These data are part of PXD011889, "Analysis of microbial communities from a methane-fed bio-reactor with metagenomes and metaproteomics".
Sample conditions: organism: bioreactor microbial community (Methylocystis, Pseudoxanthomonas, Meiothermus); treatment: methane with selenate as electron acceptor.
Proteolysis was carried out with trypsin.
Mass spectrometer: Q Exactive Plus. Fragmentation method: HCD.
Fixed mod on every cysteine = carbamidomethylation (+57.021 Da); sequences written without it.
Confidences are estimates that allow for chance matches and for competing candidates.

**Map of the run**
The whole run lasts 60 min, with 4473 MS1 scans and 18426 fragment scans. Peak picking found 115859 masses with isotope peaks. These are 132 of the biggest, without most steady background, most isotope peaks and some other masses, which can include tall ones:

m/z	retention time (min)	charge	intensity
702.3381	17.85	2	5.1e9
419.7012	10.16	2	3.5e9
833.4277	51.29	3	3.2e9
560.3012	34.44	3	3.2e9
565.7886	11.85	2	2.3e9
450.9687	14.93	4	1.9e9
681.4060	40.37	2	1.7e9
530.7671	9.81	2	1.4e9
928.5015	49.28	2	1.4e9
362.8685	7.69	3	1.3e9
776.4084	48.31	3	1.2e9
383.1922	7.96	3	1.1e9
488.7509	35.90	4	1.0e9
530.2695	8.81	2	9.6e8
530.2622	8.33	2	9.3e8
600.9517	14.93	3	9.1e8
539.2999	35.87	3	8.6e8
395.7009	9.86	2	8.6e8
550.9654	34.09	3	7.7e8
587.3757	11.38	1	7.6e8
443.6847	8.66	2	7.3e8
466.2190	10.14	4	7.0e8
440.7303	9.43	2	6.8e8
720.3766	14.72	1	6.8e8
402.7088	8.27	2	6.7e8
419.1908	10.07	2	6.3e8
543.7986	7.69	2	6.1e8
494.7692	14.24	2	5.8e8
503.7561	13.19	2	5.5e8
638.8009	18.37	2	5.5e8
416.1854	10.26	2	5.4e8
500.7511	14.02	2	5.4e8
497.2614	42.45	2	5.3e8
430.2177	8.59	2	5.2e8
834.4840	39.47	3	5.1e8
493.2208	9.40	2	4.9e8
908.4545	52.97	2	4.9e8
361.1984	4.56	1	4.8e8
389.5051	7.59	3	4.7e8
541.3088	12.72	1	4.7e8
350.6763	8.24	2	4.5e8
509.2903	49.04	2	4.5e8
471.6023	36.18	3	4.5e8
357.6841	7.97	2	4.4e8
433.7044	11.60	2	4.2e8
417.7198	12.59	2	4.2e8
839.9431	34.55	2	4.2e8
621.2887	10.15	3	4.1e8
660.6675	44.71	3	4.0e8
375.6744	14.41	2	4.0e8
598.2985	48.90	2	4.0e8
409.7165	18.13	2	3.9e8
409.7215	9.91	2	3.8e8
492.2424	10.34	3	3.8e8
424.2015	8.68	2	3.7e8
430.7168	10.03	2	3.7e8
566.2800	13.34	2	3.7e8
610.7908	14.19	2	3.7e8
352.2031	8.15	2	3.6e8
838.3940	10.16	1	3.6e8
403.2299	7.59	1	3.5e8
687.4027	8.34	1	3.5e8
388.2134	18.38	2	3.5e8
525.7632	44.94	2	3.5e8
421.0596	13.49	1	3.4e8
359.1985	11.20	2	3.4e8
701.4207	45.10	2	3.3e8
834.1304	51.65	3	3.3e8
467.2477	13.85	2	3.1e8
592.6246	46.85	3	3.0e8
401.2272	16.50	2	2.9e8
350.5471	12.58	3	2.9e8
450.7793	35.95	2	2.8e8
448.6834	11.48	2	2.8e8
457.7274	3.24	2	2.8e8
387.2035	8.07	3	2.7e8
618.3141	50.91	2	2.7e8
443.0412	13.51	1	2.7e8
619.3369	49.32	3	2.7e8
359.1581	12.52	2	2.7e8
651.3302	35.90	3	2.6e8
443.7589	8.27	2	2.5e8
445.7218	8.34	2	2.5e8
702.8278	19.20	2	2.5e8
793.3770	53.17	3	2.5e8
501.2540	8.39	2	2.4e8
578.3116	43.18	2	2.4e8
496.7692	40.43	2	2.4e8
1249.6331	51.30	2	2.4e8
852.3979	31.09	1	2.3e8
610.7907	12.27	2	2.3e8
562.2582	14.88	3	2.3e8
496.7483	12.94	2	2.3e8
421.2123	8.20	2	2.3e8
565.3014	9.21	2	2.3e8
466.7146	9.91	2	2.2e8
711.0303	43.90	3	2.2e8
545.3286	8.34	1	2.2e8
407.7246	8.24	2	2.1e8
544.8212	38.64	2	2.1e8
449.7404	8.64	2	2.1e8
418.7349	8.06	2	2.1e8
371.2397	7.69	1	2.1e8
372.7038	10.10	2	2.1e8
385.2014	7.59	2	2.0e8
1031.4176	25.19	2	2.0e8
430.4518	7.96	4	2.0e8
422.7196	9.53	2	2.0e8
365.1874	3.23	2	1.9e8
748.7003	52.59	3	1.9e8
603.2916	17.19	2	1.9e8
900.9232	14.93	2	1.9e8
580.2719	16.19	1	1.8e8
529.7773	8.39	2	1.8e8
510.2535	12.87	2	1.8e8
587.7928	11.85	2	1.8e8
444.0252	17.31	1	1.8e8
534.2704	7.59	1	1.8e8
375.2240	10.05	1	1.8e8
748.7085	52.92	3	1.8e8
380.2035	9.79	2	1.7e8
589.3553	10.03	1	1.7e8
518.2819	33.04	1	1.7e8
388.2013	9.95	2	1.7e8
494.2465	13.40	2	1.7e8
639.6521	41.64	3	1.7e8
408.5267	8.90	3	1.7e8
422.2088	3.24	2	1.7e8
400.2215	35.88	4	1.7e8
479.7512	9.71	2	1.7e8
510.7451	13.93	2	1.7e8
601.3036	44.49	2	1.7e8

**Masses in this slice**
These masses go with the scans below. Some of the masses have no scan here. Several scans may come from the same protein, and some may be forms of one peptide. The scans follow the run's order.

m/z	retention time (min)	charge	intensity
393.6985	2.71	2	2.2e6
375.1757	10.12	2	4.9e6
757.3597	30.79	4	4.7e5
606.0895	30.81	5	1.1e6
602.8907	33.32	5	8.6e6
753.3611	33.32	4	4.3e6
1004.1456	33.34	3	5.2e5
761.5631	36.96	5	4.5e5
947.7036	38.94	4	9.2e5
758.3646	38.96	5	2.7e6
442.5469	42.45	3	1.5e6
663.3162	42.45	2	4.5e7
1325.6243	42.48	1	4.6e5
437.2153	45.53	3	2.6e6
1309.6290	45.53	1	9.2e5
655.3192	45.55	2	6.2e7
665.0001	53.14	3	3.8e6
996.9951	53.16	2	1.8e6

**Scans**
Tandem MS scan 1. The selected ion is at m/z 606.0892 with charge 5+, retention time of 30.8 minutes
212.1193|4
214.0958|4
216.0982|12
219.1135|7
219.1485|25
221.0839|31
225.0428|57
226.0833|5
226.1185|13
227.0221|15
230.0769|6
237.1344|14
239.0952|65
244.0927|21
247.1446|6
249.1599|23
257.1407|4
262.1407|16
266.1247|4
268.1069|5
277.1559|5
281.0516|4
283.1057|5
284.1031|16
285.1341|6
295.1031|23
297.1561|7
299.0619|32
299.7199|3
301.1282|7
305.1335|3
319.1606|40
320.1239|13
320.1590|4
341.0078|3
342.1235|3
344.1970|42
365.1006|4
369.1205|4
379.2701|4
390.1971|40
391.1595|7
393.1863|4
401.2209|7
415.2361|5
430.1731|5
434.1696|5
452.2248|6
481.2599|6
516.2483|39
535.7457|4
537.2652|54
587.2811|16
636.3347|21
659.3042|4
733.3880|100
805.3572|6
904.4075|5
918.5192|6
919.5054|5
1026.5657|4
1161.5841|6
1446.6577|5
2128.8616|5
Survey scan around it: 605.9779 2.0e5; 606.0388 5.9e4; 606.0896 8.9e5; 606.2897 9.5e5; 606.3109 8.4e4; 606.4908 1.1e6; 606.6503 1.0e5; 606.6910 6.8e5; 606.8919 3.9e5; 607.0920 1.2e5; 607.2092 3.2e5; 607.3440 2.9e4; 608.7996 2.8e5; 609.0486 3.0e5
Suggested sequence: PVFGDNGSGM[Oxidation]HVHQSIWNEGKPVFAGDK [85%]
Protein: Glutamine synthetase (glnA, A0A9W6GT21, Methylocystis echinoides)
Identified fragments:
- 262.1407: y2
- 319.1606: y3
- 390.1971: y4
- 537.2652: y5
- 636.3347: y6
- 733.3880: y7
- 918.5192: y9
- 1161.5841: y11
- 344.1970: b3
- 401.2209: b4
- 516.2483: b5
- 244.0927: int(AGD)
- 320.1239: int(FGD)
- 342.1235: int(GM[Oxidation]H)
- 391.1595: int(FAGD)
- 415.2361: int(PVFA)
- 430.1731: int(WNE)
- 434.1696: int(FGDN)
- 452.2248: int(VHQS)
- 587.2811: int(PVFAGD)

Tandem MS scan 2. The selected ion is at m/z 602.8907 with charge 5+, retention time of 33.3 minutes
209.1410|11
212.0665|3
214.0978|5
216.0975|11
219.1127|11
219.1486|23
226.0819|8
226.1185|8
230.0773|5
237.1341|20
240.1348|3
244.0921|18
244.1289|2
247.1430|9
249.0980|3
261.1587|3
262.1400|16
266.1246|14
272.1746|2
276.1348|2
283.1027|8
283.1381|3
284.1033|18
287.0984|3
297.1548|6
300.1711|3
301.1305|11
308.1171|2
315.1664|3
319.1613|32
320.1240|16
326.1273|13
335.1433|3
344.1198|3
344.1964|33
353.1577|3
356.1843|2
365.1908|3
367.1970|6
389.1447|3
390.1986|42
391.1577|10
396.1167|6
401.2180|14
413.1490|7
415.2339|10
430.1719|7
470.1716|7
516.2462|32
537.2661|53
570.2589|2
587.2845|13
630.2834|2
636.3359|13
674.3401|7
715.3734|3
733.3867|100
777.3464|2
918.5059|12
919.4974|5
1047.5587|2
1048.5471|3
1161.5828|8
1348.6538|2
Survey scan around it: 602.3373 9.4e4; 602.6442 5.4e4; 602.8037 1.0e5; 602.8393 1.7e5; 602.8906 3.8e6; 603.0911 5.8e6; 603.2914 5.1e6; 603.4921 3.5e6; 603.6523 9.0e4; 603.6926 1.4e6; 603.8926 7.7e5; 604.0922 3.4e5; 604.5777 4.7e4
Against scan 1, the neutral mass is about 15.99 Da lighter. Shared peaks include that scan's y2, y3, y4, y5, y6, y7, y9 and y11.
Suggested sequence: PVFGDNGSGMHVHQSIWNEGKPVFAGDK [99%]
Protein: Glutamine synthetase (glnA, A0A9W6GT21, Methylocystis echinoides)
Identified fragments:
- 262.1400: y2
- 319.1613: y3
- 390.1986: y4
- 537.2661: y5
- 636.3359: y6
- 733.3867: y7
- 367.1970: y7²⁺
- 918.5059: y9
- 1161.5828: y11
- 674.3401: y12²⁺
- 344.1964: b3
- 401.2180: b4
- 516.2462: b5
- 630.2834: b6
- 244.1289: y2-H2O
- 715.3734: y7-H2O
- 209.1410: int(HV-CO)
- 216.0975: int(QS)
- 219.1127: int(FA)
- 219.1486: int(VF-CO)
- 226.0819: int(NE-H2O)
- 230.0773: int(DN)
- 237.1341: int(HV)
- 244.0921: int(NE)
- 247.1430: int(VF)
- 266.1246: int(HQ)
- 272.1746: int(IW-CO)
- 276.1348: int(FAG)
- 287.0984: int(GDN)
- 297.1548: int(EGK-H2O)
- 300.1711: int(IW)
- 301.1305: int(WN)
- 315.1664: int(EGK)
- 320.1240: int(FGD)
- 326.1273: int(GMH)
- 335.1433: int(HQS-H2O)
- 344.1198: int(GDNG)
- 353.1577: int(HQS)
- 365.1908: int(VHQ)
- 415.2339: int(PVFA)
- 430.1719: int(WNE)
- 587.2845: int(PVFAGD)

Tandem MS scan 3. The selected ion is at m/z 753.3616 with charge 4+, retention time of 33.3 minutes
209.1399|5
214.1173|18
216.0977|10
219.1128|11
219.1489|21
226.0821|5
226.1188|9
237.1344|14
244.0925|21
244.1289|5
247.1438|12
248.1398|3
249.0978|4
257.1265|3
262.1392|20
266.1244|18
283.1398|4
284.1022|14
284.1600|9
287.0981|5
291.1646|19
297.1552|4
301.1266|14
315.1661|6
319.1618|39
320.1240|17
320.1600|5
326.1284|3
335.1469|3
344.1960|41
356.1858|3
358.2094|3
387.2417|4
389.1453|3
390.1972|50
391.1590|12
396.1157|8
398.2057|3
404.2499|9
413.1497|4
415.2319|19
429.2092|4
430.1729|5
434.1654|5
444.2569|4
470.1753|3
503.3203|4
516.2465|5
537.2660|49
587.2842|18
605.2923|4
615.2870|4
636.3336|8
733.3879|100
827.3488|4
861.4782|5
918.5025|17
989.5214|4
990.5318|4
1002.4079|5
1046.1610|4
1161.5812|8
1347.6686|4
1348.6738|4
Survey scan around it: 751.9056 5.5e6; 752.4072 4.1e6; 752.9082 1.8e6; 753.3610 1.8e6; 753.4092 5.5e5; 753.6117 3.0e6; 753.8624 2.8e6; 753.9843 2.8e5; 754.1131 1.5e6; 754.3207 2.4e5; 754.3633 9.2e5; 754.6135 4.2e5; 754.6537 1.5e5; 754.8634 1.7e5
Same neutral mass as scan 2, at another charge and at about the same time. Shared peaks include that scan's y2, y3, y4, y5, y6, y7, y9 and y11.
Suggested sequence: PVFGDNGSGMHVHQSIWNEGKPVFAGDK [90%]
Protein: Glutamine synthetase (glnA, A0A9W6GT21, Methylocystis echinoides)
Identified fragments:
- 262.1392: y2
- 319.1618: y3
- 390.1972: y4
- 537.2660: y5
- 636.3336: y6
- 733.3879: y7
- 861.4782: y8
- 918.5025: y9
- 1161.5812: y11
- 1347.6686: y12
- 344.1960: b3
- 516.2465: b5
- 244.1289: y2-H2O
- 209.1399: int(HV-CO)
- 216.0977: int(QS)
- 219.1128: int(FA)
- 219.1489: int(VF-CO)
- 226.0821: int(NE-H2O)
- 237.1344: int(HV)
- 244.0925: int(NE)
- 247.1438: int(VF)
- 266.1244: int(HQ)
- 287.0981: int(GDN)
- 297.1552: int(EGK-H2O)
- 301.1266: int(WN)
- 315.1661: int(EGK)
- 320.1240: int(FGD)
- 326.1284: int(GMH)
- 391.1590: int(FAGD)
- 415.2319: int(PVFA)
- 429.2092: int(NEGK)
- 430.1729: int(WNE)
- 434.1654: int(FGDN)
- 587.2842: int(PVFAGD)
- 1348.6738: y12 M+1

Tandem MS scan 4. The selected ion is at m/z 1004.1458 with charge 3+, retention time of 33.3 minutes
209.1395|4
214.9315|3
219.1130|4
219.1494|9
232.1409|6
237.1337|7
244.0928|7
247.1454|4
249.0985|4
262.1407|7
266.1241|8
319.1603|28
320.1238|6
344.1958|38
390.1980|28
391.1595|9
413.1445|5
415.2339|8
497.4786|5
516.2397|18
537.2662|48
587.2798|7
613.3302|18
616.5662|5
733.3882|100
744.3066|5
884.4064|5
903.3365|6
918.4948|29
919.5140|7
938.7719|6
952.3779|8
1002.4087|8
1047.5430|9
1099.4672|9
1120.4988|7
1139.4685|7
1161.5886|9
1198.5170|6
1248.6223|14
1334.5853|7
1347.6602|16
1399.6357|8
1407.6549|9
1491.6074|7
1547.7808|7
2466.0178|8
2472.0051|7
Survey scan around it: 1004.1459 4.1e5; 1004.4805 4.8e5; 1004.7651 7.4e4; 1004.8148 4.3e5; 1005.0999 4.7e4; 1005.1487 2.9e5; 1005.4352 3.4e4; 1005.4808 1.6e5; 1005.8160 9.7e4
The same neutral mass as scan 2, in a different charge state and at about the same time. The peaks in common include that scan's b5, y2, y3, y4, y5, y7, y9 and y11.
Suggested sequence: PVFGDNGSGMHVHQSIWNEGKPVFAGDK [99%]
Protein: Glutamine synthetase (glnA, A0A9W6GT21, Methylocystis echinoides)
Identified fragments:
- 262.1407: y2
- 319.1603: y3
- 390.1980: y4
- 537.2662: y5
- 733.3882: y7
- 918.4948: y9
- 1047.5430: y10
- 1161.5886: y11
- 1347.6602: y12
- 1547.7808: y14
- 1407.6549: y26²⁺
- 938.7719: y26³⁺
- 344.1958: b3
- 516.2397: b5
- 1099.4672: b11
- 1198.5170: b12
- 209.1395: int(HV-CO)
- 219.1130: int(FA)
- 219.1494: int(VF-CO)
- 237.1337: int(HV)
- 244.0928: int(NE)
- 247.1454: int(VF)
- 266.1241: int(HQ)
- 320.1238: int(FGD)
- 391.1595: int(FAGD)
- 415.2339: int(PVFA)
- 587.2798: int(PVFAGD)

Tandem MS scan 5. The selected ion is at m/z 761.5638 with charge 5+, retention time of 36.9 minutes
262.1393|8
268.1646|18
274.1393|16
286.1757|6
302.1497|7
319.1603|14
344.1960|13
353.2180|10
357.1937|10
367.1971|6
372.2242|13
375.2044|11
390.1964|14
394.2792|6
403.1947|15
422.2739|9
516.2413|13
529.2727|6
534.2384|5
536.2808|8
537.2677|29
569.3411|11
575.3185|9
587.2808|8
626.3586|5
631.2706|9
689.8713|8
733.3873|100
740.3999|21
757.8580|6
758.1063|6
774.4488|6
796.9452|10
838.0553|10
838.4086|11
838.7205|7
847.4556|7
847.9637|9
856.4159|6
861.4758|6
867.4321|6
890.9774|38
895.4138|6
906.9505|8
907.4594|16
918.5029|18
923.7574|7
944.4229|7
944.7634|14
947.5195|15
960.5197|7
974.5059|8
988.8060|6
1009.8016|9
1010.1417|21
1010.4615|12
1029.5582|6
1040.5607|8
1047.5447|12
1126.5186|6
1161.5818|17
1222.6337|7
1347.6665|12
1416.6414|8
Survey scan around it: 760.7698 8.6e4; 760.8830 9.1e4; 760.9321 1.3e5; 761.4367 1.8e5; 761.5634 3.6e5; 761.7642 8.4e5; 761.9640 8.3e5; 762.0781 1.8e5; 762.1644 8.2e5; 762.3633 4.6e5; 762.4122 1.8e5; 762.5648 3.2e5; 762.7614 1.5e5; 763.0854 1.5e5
Suggested sequence: TATFMPKPVFGDN[Deamidated]GSGM[Oxidation]HVHQSIWNEGKPVFAGDK [45%]; alternatively TATFM[Oxidation]PKPVFGDN[Deamidated]GSGMHVHQSIWNEGKPVFAGDK [5%]
Localization is not certain.
Protein: Glutamine synthetase (glnA, A0A9W6GT21, Methylocystis echinoides), if the peptide is right
Identified fragments, taking the likeliest candidate:
- 262.1393: y2
- 319.1603: y3
- 390.1964: y4
- 537.2677: y5
- 733.3873: y7
- 367.1971: y7²⁺
- 861.4758: y8
- 918.5029: y9
- 1047.5447: y10
- 1161.5818: y11
- 1347.6665: y12
- 906.9505: y16²⁺
- 838.0553: y23³⁺
- 895.4138: y25³⁺
- 944.4229: y26³⁺
- 1009.8016: y28³⁺
- 274.1393: b3
- 403.1947: b4-H2O
- 534.2384: b5-H2O
- 344.1960: int(PVF)
- 357.1937: int(MPK)
- 375.2044: int(VFAG)
- 422.2739: int(PKPV)
- 516.2413: int(PVFGD)
- 569.3411: int(PKPVF)
- 587.2808: int(PVFAGD)
- 631.2706: int(PVFGDN[Deamidated])
- 907.4594: y16²⁺ M+1
- 944.7634: y26³⁺ M+1
- 1010.1417: y28³⁺ M+1

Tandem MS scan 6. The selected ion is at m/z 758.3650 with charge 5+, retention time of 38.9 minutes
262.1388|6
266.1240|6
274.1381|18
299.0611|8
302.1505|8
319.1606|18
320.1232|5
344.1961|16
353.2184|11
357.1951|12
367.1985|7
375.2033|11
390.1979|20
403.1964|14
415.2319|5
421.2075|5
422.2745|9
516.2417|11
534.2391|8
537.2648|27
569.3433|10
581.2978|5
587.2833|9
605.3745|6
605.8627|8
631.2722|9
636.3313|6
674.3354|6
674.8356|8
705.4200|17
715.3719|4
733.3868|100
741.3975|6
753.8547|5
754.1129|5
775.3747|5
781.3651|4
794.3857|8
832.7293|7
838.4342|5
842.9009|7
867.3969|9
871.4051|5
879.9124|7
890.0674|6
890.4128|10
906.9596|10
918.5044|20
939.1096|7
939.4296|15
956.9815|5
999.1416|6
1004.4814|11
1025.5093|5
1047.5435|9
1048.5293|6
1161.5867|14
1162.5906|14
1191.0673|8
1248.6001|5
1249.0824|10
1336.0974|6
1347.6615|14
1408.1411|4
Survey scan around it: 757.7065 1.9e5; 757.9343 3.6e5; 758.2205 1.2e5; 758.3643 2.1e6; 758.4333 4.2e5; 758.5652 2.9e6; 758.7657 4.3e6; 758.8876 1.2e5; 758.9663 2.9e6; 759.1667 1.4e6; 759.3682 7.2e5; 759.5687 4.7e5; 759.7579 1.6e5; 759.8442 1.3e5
Against scan 3, this peptide measures about 777.37 Da heavier. The peaks in common include that scan's y3, y4, y5, y6, y7, y9, y11 and y12.
Suggested sequence: TATFMPKPVFGDN[Deamidated]GSGMHVHQSIWNEGKPVFAGDK [70%]; alternatively TATFMPKPVFGDNGSGMHVHQ[Deamidated]SIWNEGKPVFAGDK [5%]
Localization is not certain.
Protein: Glutamine synthetase (glnA, A0A9W6GT21, Methylocystis echinoides), if the peptide is right
Identified fragments, taking the likeliest candidate:
- 262.1388: y2
- 319.1606: y3
- 390.1979: y4
- 537.2648: y5
- 636.3313: y6
- 733.3868: y7
- 367.1985: y7²⁺
- 918.5044: y9
- 1047.5435: y10
- 1161.5867: y11
- 581.2978: y11²⁺
- 1347.6615: y12
- 674.3354: y12²⁺
- 838.4342: y15²⁺
- 906.9596: y16²⁺
- 775.3747: y21³⁺
- 1191.0673: y22²⁺
- 794.3857: y22³⁺
- 1248.6001: y23²⁺
- 832.7293: y23³⁺
- 890.0674: y25³⁺
- 1408.1411: y26²⁺
- 939.1096: y26³⁺
- 1004.4814: y28³⁺
- 274.1381: b3
- 421.2075: b4
- 715.3719: y7-H2O
- 403.1964: b4-H2O
- 534.2391: b5-H2O
- 266.1240: int(HQ)
- 320.1232: int(FGD)
- 344.1961: int(PVF)
- 357.1951: int(MPK)
- 375.2033: int(VFAG)
- 415.2319: int(PVFA)
- 422.2745: int(PKPV)
- 516.2417: int(PVFGD)
- 569.3433: int(PKPVF)
- 587.2833: int(PVFAGD)
- 631.2722: int(PVFGDN[Deamidated])
- 674.8356: y12²⁺ M+1
- 1162.5906: y11 M+1

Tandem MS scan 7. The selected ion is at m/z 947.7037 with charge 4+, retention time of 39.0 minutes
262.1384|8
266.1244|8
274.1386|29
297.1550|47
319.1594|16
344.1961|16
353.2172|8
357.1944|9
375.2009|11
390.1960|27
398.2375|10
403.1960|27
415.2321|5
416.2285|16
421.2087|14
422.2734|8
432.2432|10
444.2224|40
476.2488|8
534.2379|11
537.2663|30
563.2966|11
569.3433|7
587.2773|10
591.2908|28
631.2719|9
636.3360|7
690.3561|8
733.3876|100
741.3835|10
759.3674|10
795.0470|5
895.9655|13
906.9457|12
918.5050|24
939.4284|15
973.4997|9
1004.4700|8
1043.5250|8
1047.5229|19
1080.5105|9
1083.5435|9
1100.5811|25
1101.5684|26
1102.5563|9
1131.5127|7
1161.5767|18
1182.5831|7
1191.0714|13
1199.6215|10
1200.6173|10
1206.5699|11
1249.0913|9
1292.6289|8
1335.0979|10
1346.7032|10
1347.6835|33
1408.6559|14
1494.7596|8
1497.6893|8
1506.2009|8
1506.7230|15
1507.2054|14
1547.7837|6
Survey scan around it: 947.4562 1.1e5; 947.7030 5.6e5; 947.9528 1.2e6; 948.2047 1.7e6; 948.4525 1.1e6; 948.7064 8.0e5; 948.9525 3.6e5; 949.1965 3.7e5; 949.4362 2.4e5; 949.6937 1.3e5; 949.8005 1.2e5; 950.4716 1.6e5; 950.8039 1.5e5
Compared with scan 3, this peptide measures about 777.37 Da heavier. Shared peaks include that scan's y3, y4, y5, y6, y7, y9, y11 and y12.
Suggested sequence: TATFMPKPVFGDN[Deamidated]GSGMHVHQSIWNEGKPVFAGDK [95%]
Protein: Glutamine synthetase (glnA, A0A9W6GT21, Methylocystis echinoides)
Identified fragments:
- 262.1384: y2
- 319.1594: y3
- 390.1960: y4
- 537.2663: y5
- 636.3360: y6
- 733.3876: y7
- 918.5050: y9
- 1161.5767: y11
- 1347.6835: y12
- 1547.7837: y14
- 906.9457: y16²⁺
- 1191.0714: y22²⁺
- 1506.2009: y28²⁺
- 1004.4700: y28³⁺
- 274.1386: b3
- 421.2087: b4
- 973.4997: b9
- 1292.6289: b12
- 1497.6893: y28-NH3²⁺
- 403.1960: b4-H2O
- 534.2379: b5-H2O
- 1102.5563: b10-H2O
- 266.1244: int(HQ)
- 344.1961: int(PVF)
- 357.1944: int(MPK)
- 375.2009: int(VFAG)
- 415.2321: int(PVFA)
- 422.2734: int(PKPV)
- 569.3433: int(PKPVF)
- 587.2773: int(PVFAGD)
- 631.2719: int(PVFGDN[Deamidated])

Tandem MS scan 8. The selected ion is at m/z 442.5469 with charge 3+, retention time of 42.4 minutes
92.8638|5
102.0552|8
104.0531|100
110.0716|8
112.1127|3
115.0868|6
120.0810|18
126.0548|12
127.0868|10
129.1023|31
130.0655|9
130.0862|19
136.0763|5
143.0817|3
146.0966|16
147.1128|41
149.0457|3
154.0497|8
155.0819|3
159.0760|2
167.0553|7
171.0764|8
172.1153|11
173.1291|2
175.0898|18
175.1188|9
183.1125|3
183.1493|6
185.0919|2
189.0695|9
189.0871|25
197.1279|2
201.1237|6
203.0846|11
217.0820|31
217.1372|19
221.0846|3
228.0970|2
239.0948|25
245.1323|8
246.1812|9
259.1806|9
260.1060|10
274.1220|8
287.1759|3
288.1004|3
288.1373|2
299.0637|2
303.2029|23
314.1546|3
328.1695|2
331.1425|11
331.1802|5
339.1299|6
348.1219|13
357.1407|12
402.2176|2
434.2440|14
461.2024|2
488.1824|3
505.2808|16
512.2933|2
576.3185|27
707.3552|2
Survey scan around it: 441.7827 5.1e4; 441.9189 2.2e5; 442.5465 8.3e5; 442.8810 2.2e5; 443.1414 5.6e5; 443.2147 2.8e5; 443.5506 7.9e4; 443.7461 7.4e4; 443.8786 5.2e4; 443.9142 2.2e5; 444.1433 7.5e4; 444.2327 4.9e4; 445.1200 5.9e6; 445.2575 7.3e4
Suggested sequence: SEMLAAM[Oxidation]AAMGVK [95%]
Protein: Glutamine synthetase (glnA, A0A9W6GT21, Methylocystis echinoides)
Identified fragments:
- 147.1128: y1
- 246.1812: y2
- 303.2029: y3
- 434.2440: y4
- 505.2808: y5
- 576.3185: y6
- 217.0820: b2
- 348.1219: b3
- 461.2024: b4
- 129.1023: y1-H2O
- 130.0862: y1-NH3
- 189.0871: a2
- 115.0868: int(AA-CO)
- 143.0817: int(AA)
- 175.0898: int(AM-CO)
- 189.0695: int(MG)
- 203.0846: int(AM)
- 217.1372: int(ML-CO)
- 245.1323: int(ML)
- 260.1060: int(AMG)
- 274.1220: int(AAM)
- 288.1373: int(MGV)
- 331.1425: int(AAMG)
- 102.0552: imm. E
- 104.0531: imm. M

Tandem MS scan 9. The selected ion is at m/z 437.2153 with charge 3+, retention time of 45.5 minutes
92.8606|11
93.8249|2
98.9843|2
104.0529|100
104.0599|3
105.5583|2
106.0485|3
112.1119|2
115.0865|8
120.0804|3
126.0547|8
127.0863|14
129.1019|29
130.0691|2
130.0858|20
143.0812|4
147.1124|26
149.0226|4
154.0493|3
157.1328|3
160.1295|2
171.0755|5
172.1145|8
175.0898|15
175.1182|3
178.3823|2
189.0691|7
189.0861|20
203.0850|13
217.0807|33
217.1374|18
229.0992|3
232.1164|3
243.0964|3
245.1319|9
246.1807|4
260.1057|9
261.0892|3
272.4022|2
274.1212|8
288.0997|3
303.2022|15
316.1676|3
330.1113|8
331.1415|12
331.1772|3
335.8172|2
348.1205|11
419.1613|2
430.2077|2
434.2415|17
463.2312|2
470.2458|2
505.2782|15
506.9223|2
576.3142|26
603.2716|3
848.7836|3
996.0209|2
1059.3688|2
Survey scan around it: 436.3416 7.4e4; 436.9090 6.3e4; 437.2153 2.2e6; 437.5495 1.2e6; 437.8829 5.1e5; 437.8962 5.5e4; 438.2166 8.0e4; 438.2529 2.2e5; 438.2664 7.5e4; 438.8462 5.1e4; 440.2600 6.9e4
Relative to scan 8, this peptide measures about 15.99 Da lighter. Recurring here: that scan's b2, b3, y1, y2, y3, y4, y5 and y6.
Suggested sequence: SEMLAAMAAMGVK [99%]
Protein: Glutamine synthetase (glnA, A0A9W6GT21, Methylocystis echinoides)
Identified fragments:
- 147.1124: y1
- 246.1807: y2
- 303.2022: y3
- 434.2415: y4
- 505.2782: y5
- 576.3142: y6
- 217.0807: b2
- 348.1205: b3
- 603.2716: b6
- 129.1019: y1-H2O
- 130.0858: y1-NH3
- 330.1113: b3-H2O
- 189.0861: a2
- 115.0865: int(AA-CO)
- 143.0812: int(AA)
- 175.0898: int(AM-CO)
- 189.0691: int(MG)
- 203.0850: int(AM)
- 217.1374: int(ML-CO)
- 245.1319: int(ML)
- 260.1057: int(AMG)
- 261.0892: int(EM)
- 274.1212: int(AAM)
- 316.1676: int(MLA)
- 331.1415: int(AAMG)
- 104.0529: imm. M

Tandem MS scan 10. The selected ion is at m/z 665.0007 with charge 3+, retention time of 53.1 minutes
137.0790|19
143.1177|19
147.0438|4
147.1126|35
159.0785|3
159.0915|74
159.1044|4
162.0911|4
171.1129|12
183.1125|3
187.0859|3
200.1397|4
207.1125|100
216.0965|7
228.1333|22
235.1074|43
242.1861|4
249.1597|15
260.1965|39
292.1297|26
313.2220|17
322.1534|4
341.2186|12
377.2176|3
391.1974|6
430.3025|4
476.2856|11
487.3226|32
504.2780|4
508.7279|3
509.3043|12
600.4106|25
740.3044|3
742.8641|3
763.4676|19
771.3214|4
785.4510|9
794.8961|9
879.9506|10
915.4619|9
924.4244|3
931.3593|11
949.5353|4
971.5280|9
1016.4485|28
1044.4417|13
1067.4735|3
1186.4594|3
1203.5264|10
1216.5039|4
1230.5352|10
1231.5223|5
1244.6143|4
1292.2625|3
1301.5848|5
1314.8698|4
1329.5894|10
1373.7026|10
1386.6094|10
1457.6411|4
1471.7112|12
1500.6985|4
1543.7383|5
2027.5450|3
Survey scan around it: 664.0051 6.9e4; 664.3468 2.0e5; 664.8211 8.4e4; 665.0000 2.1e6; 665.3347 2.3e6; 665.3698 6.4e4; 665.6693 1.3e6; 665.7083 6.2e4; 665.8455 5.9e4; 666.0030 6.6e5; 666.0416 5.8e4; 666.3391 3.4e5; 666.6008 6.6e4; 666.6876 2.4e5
Suggested sequence: YAGLSQECLWYIGGIIK and a sodium ion in place of a proton (+21.982 Da), position not fixed by the fragments [90%]
Protein: Glutamine synthetase (glnA, A0A9W6GT21, Methylocystis echinoides)
Identified fragments:
- 147.1126: y1
- 260.1965: y2
- 430.3025: y4
- 487.3226: y5
- 600.4106: y6
- 763.4676: y7
- 949.5353: y8
- 1373.7026: y11
- 794.8961: y13²⁺
- 879.9506: y15²⁺
- 915.4619: y16²⁺
- 235.1074: b2
- 292.1297: b3
- 771.3214: b7
- 931.3593: b8
- 1044.4417: b9
- 1230.5352: b10
- 242.1861: y2-H2O
- 742.8641: y12-NH3²⁺
- 207.1125: a2
- 1016.4485: a9
- 143.1177: int(GL-CO)
- 171.1129: int(GL)
- 216.0965: int(SQ)
- 228.1333: int(IGG)
- 341.2186: int(IGGI)
- 391.1974: int(YIGG)
- 159.0915: imm. W

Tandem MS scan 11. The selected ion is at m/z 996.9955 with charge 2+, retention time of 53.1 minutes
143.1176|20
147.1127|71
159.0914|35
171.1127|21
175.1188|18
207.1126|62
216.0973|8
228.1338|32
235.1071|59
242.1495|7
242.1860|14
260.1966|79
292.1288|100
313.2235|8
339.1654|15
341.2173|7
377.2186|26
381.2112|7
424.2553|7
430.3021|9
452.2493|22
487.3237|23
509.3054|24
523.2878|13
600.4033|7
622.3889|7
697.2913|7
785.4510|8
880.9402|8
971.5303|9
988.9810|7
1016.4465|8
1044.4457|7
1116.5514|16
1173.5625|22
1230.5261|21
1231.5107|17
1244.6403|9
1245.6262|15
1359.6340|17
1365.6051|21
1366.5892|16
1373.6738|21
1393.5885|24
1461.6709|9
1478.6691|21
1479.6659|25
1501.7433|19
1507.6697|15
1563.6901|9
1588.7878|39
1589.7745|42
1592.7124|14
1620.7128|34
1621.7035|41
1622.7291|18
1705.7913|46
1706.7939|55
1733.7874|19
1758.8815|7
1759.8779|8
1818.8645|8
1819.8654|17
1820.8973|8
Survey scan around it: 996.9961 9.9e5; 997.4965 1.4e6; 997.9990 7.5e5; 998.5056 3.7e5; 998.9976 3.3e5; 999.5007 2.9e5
Same neutral mass as scan 10, in a different charge state and at about the same time. Shared peaks include scan 10's b3, b9, b10, y1, y2, y4, y5 and y6.
Suggested sequence: YAGLSQECLWYIGGIIK and a sodium ion in place of a proton (+21.982 Da), position not fixed by the fragments [90%]
Protein: Glutamine synthetase (glnA, A0A9W6GT21, Methylocystis echinoides)
Identified fragments:
- 147.1127: y1
- 260.1966: y2
- 430.3021: y4
- 487.3237: y5
- 600.4033: y6
- 1501.7433: y12
- 1588.7878: y13
- 1758.8815: y15
- 235.1071: b2
- 292.1288: b3
- 1044.4457: b9
- 1230.5261: b10
- 1393.5885: b11
- 1563.6901: b13
- 1620.7128: b14
- 1733.7874: b15
- 242.1860: y2-H2O
- 207.1126: a2
- 1016.4465: a9
- 1592.7124: a14
- 1705.7913: a15
- 143.1176: int(GL-CO)
- 171.1127: int(GL)
- 216.0973: int(SQ)
- 228.1338: int(IGG)
- 242.1495: int(AGL)
- 341.2173: int(IGGI)
- 159.0914: imm. W
- 1621.7035: b14 M+1
- 1706.7939: a15 M+1
- 1759.8779: y15 M+1

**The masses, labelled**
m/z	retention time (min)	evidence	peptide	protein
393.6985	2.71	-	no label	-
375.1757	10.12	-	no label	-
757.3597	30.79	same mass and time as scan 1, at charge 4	PVFGDNGSGM[Oxidation]HVHQSIWNEGKPVFAGDK	glnA
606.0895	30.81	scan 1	PVFGDNGSGM[Oxidation]HVHQSIWNEGKPVFAGDK	glnA
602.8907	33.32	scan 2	PVFGDNGSGMHVHQSIWNEGKPVFAGDK	glnA
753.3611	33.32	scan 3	PVFGDNGSGMHVHQSIWNEGKPVFAGDK	glnA
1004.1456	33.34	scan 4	PVFGDNGSGMHVHQSIWNEGKPVFAGDK	glnA
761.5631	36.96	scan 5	TATFMPKPVFGDN[Deamidated]GSGM[Oxidation]HVHQSIWNEGKPVFAGDK (only a guess)	glnA, if the peptide is right
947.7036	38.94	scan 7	TATFMPKPVFGDN[Deamidated]GSGMHVHQSIWNEGKPVFAGDK	glnA
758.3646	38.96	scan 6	TATFMPKPVFGDN[Deamidated]GSGMHVHQSIWNEGKPVFAGDK (uncertain)	glnA, if the peptide is right
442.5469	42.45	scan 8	SEMLAAM[Oxidation]AAMGVK	glnA
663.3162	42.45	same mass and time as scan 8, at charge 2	SEMLAAM[Oxidation]AAMGVK	glnA
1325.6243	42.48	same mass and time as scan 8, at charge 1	SEMLAAM[Oxidation]AAMGVK	glnA
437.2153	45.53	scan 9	SEMLAAMAAMGVK	glnA
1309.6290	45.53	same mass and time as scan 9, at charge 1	SEMLAAMAAMGVK	glnA
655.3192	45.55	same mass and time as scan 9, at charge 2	SEMLAAMAAMGVK	glnA
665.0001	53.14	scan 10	YAGLSQECLWYIGGIIK, carrying a sodium ion in place of a proton (+21.982 Da) at an undetermined site	glnA
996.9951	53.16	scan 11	YAGLSQECLWYIGGIIK plus a sodium ion in place of a proton (+21.982 Da), site not determined	glnA

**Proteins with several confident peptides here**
- Scans 1, 2, 3, 4, 7, 8, 9, 10 and 11: 4 peptides of Glutamine synthetase (glnA, A0A9W6GT21, Methylocystis echinoides). These scans cover residues 223-235 and 281-332 of its 497 residues. Scans 5 and 6 may belong here too.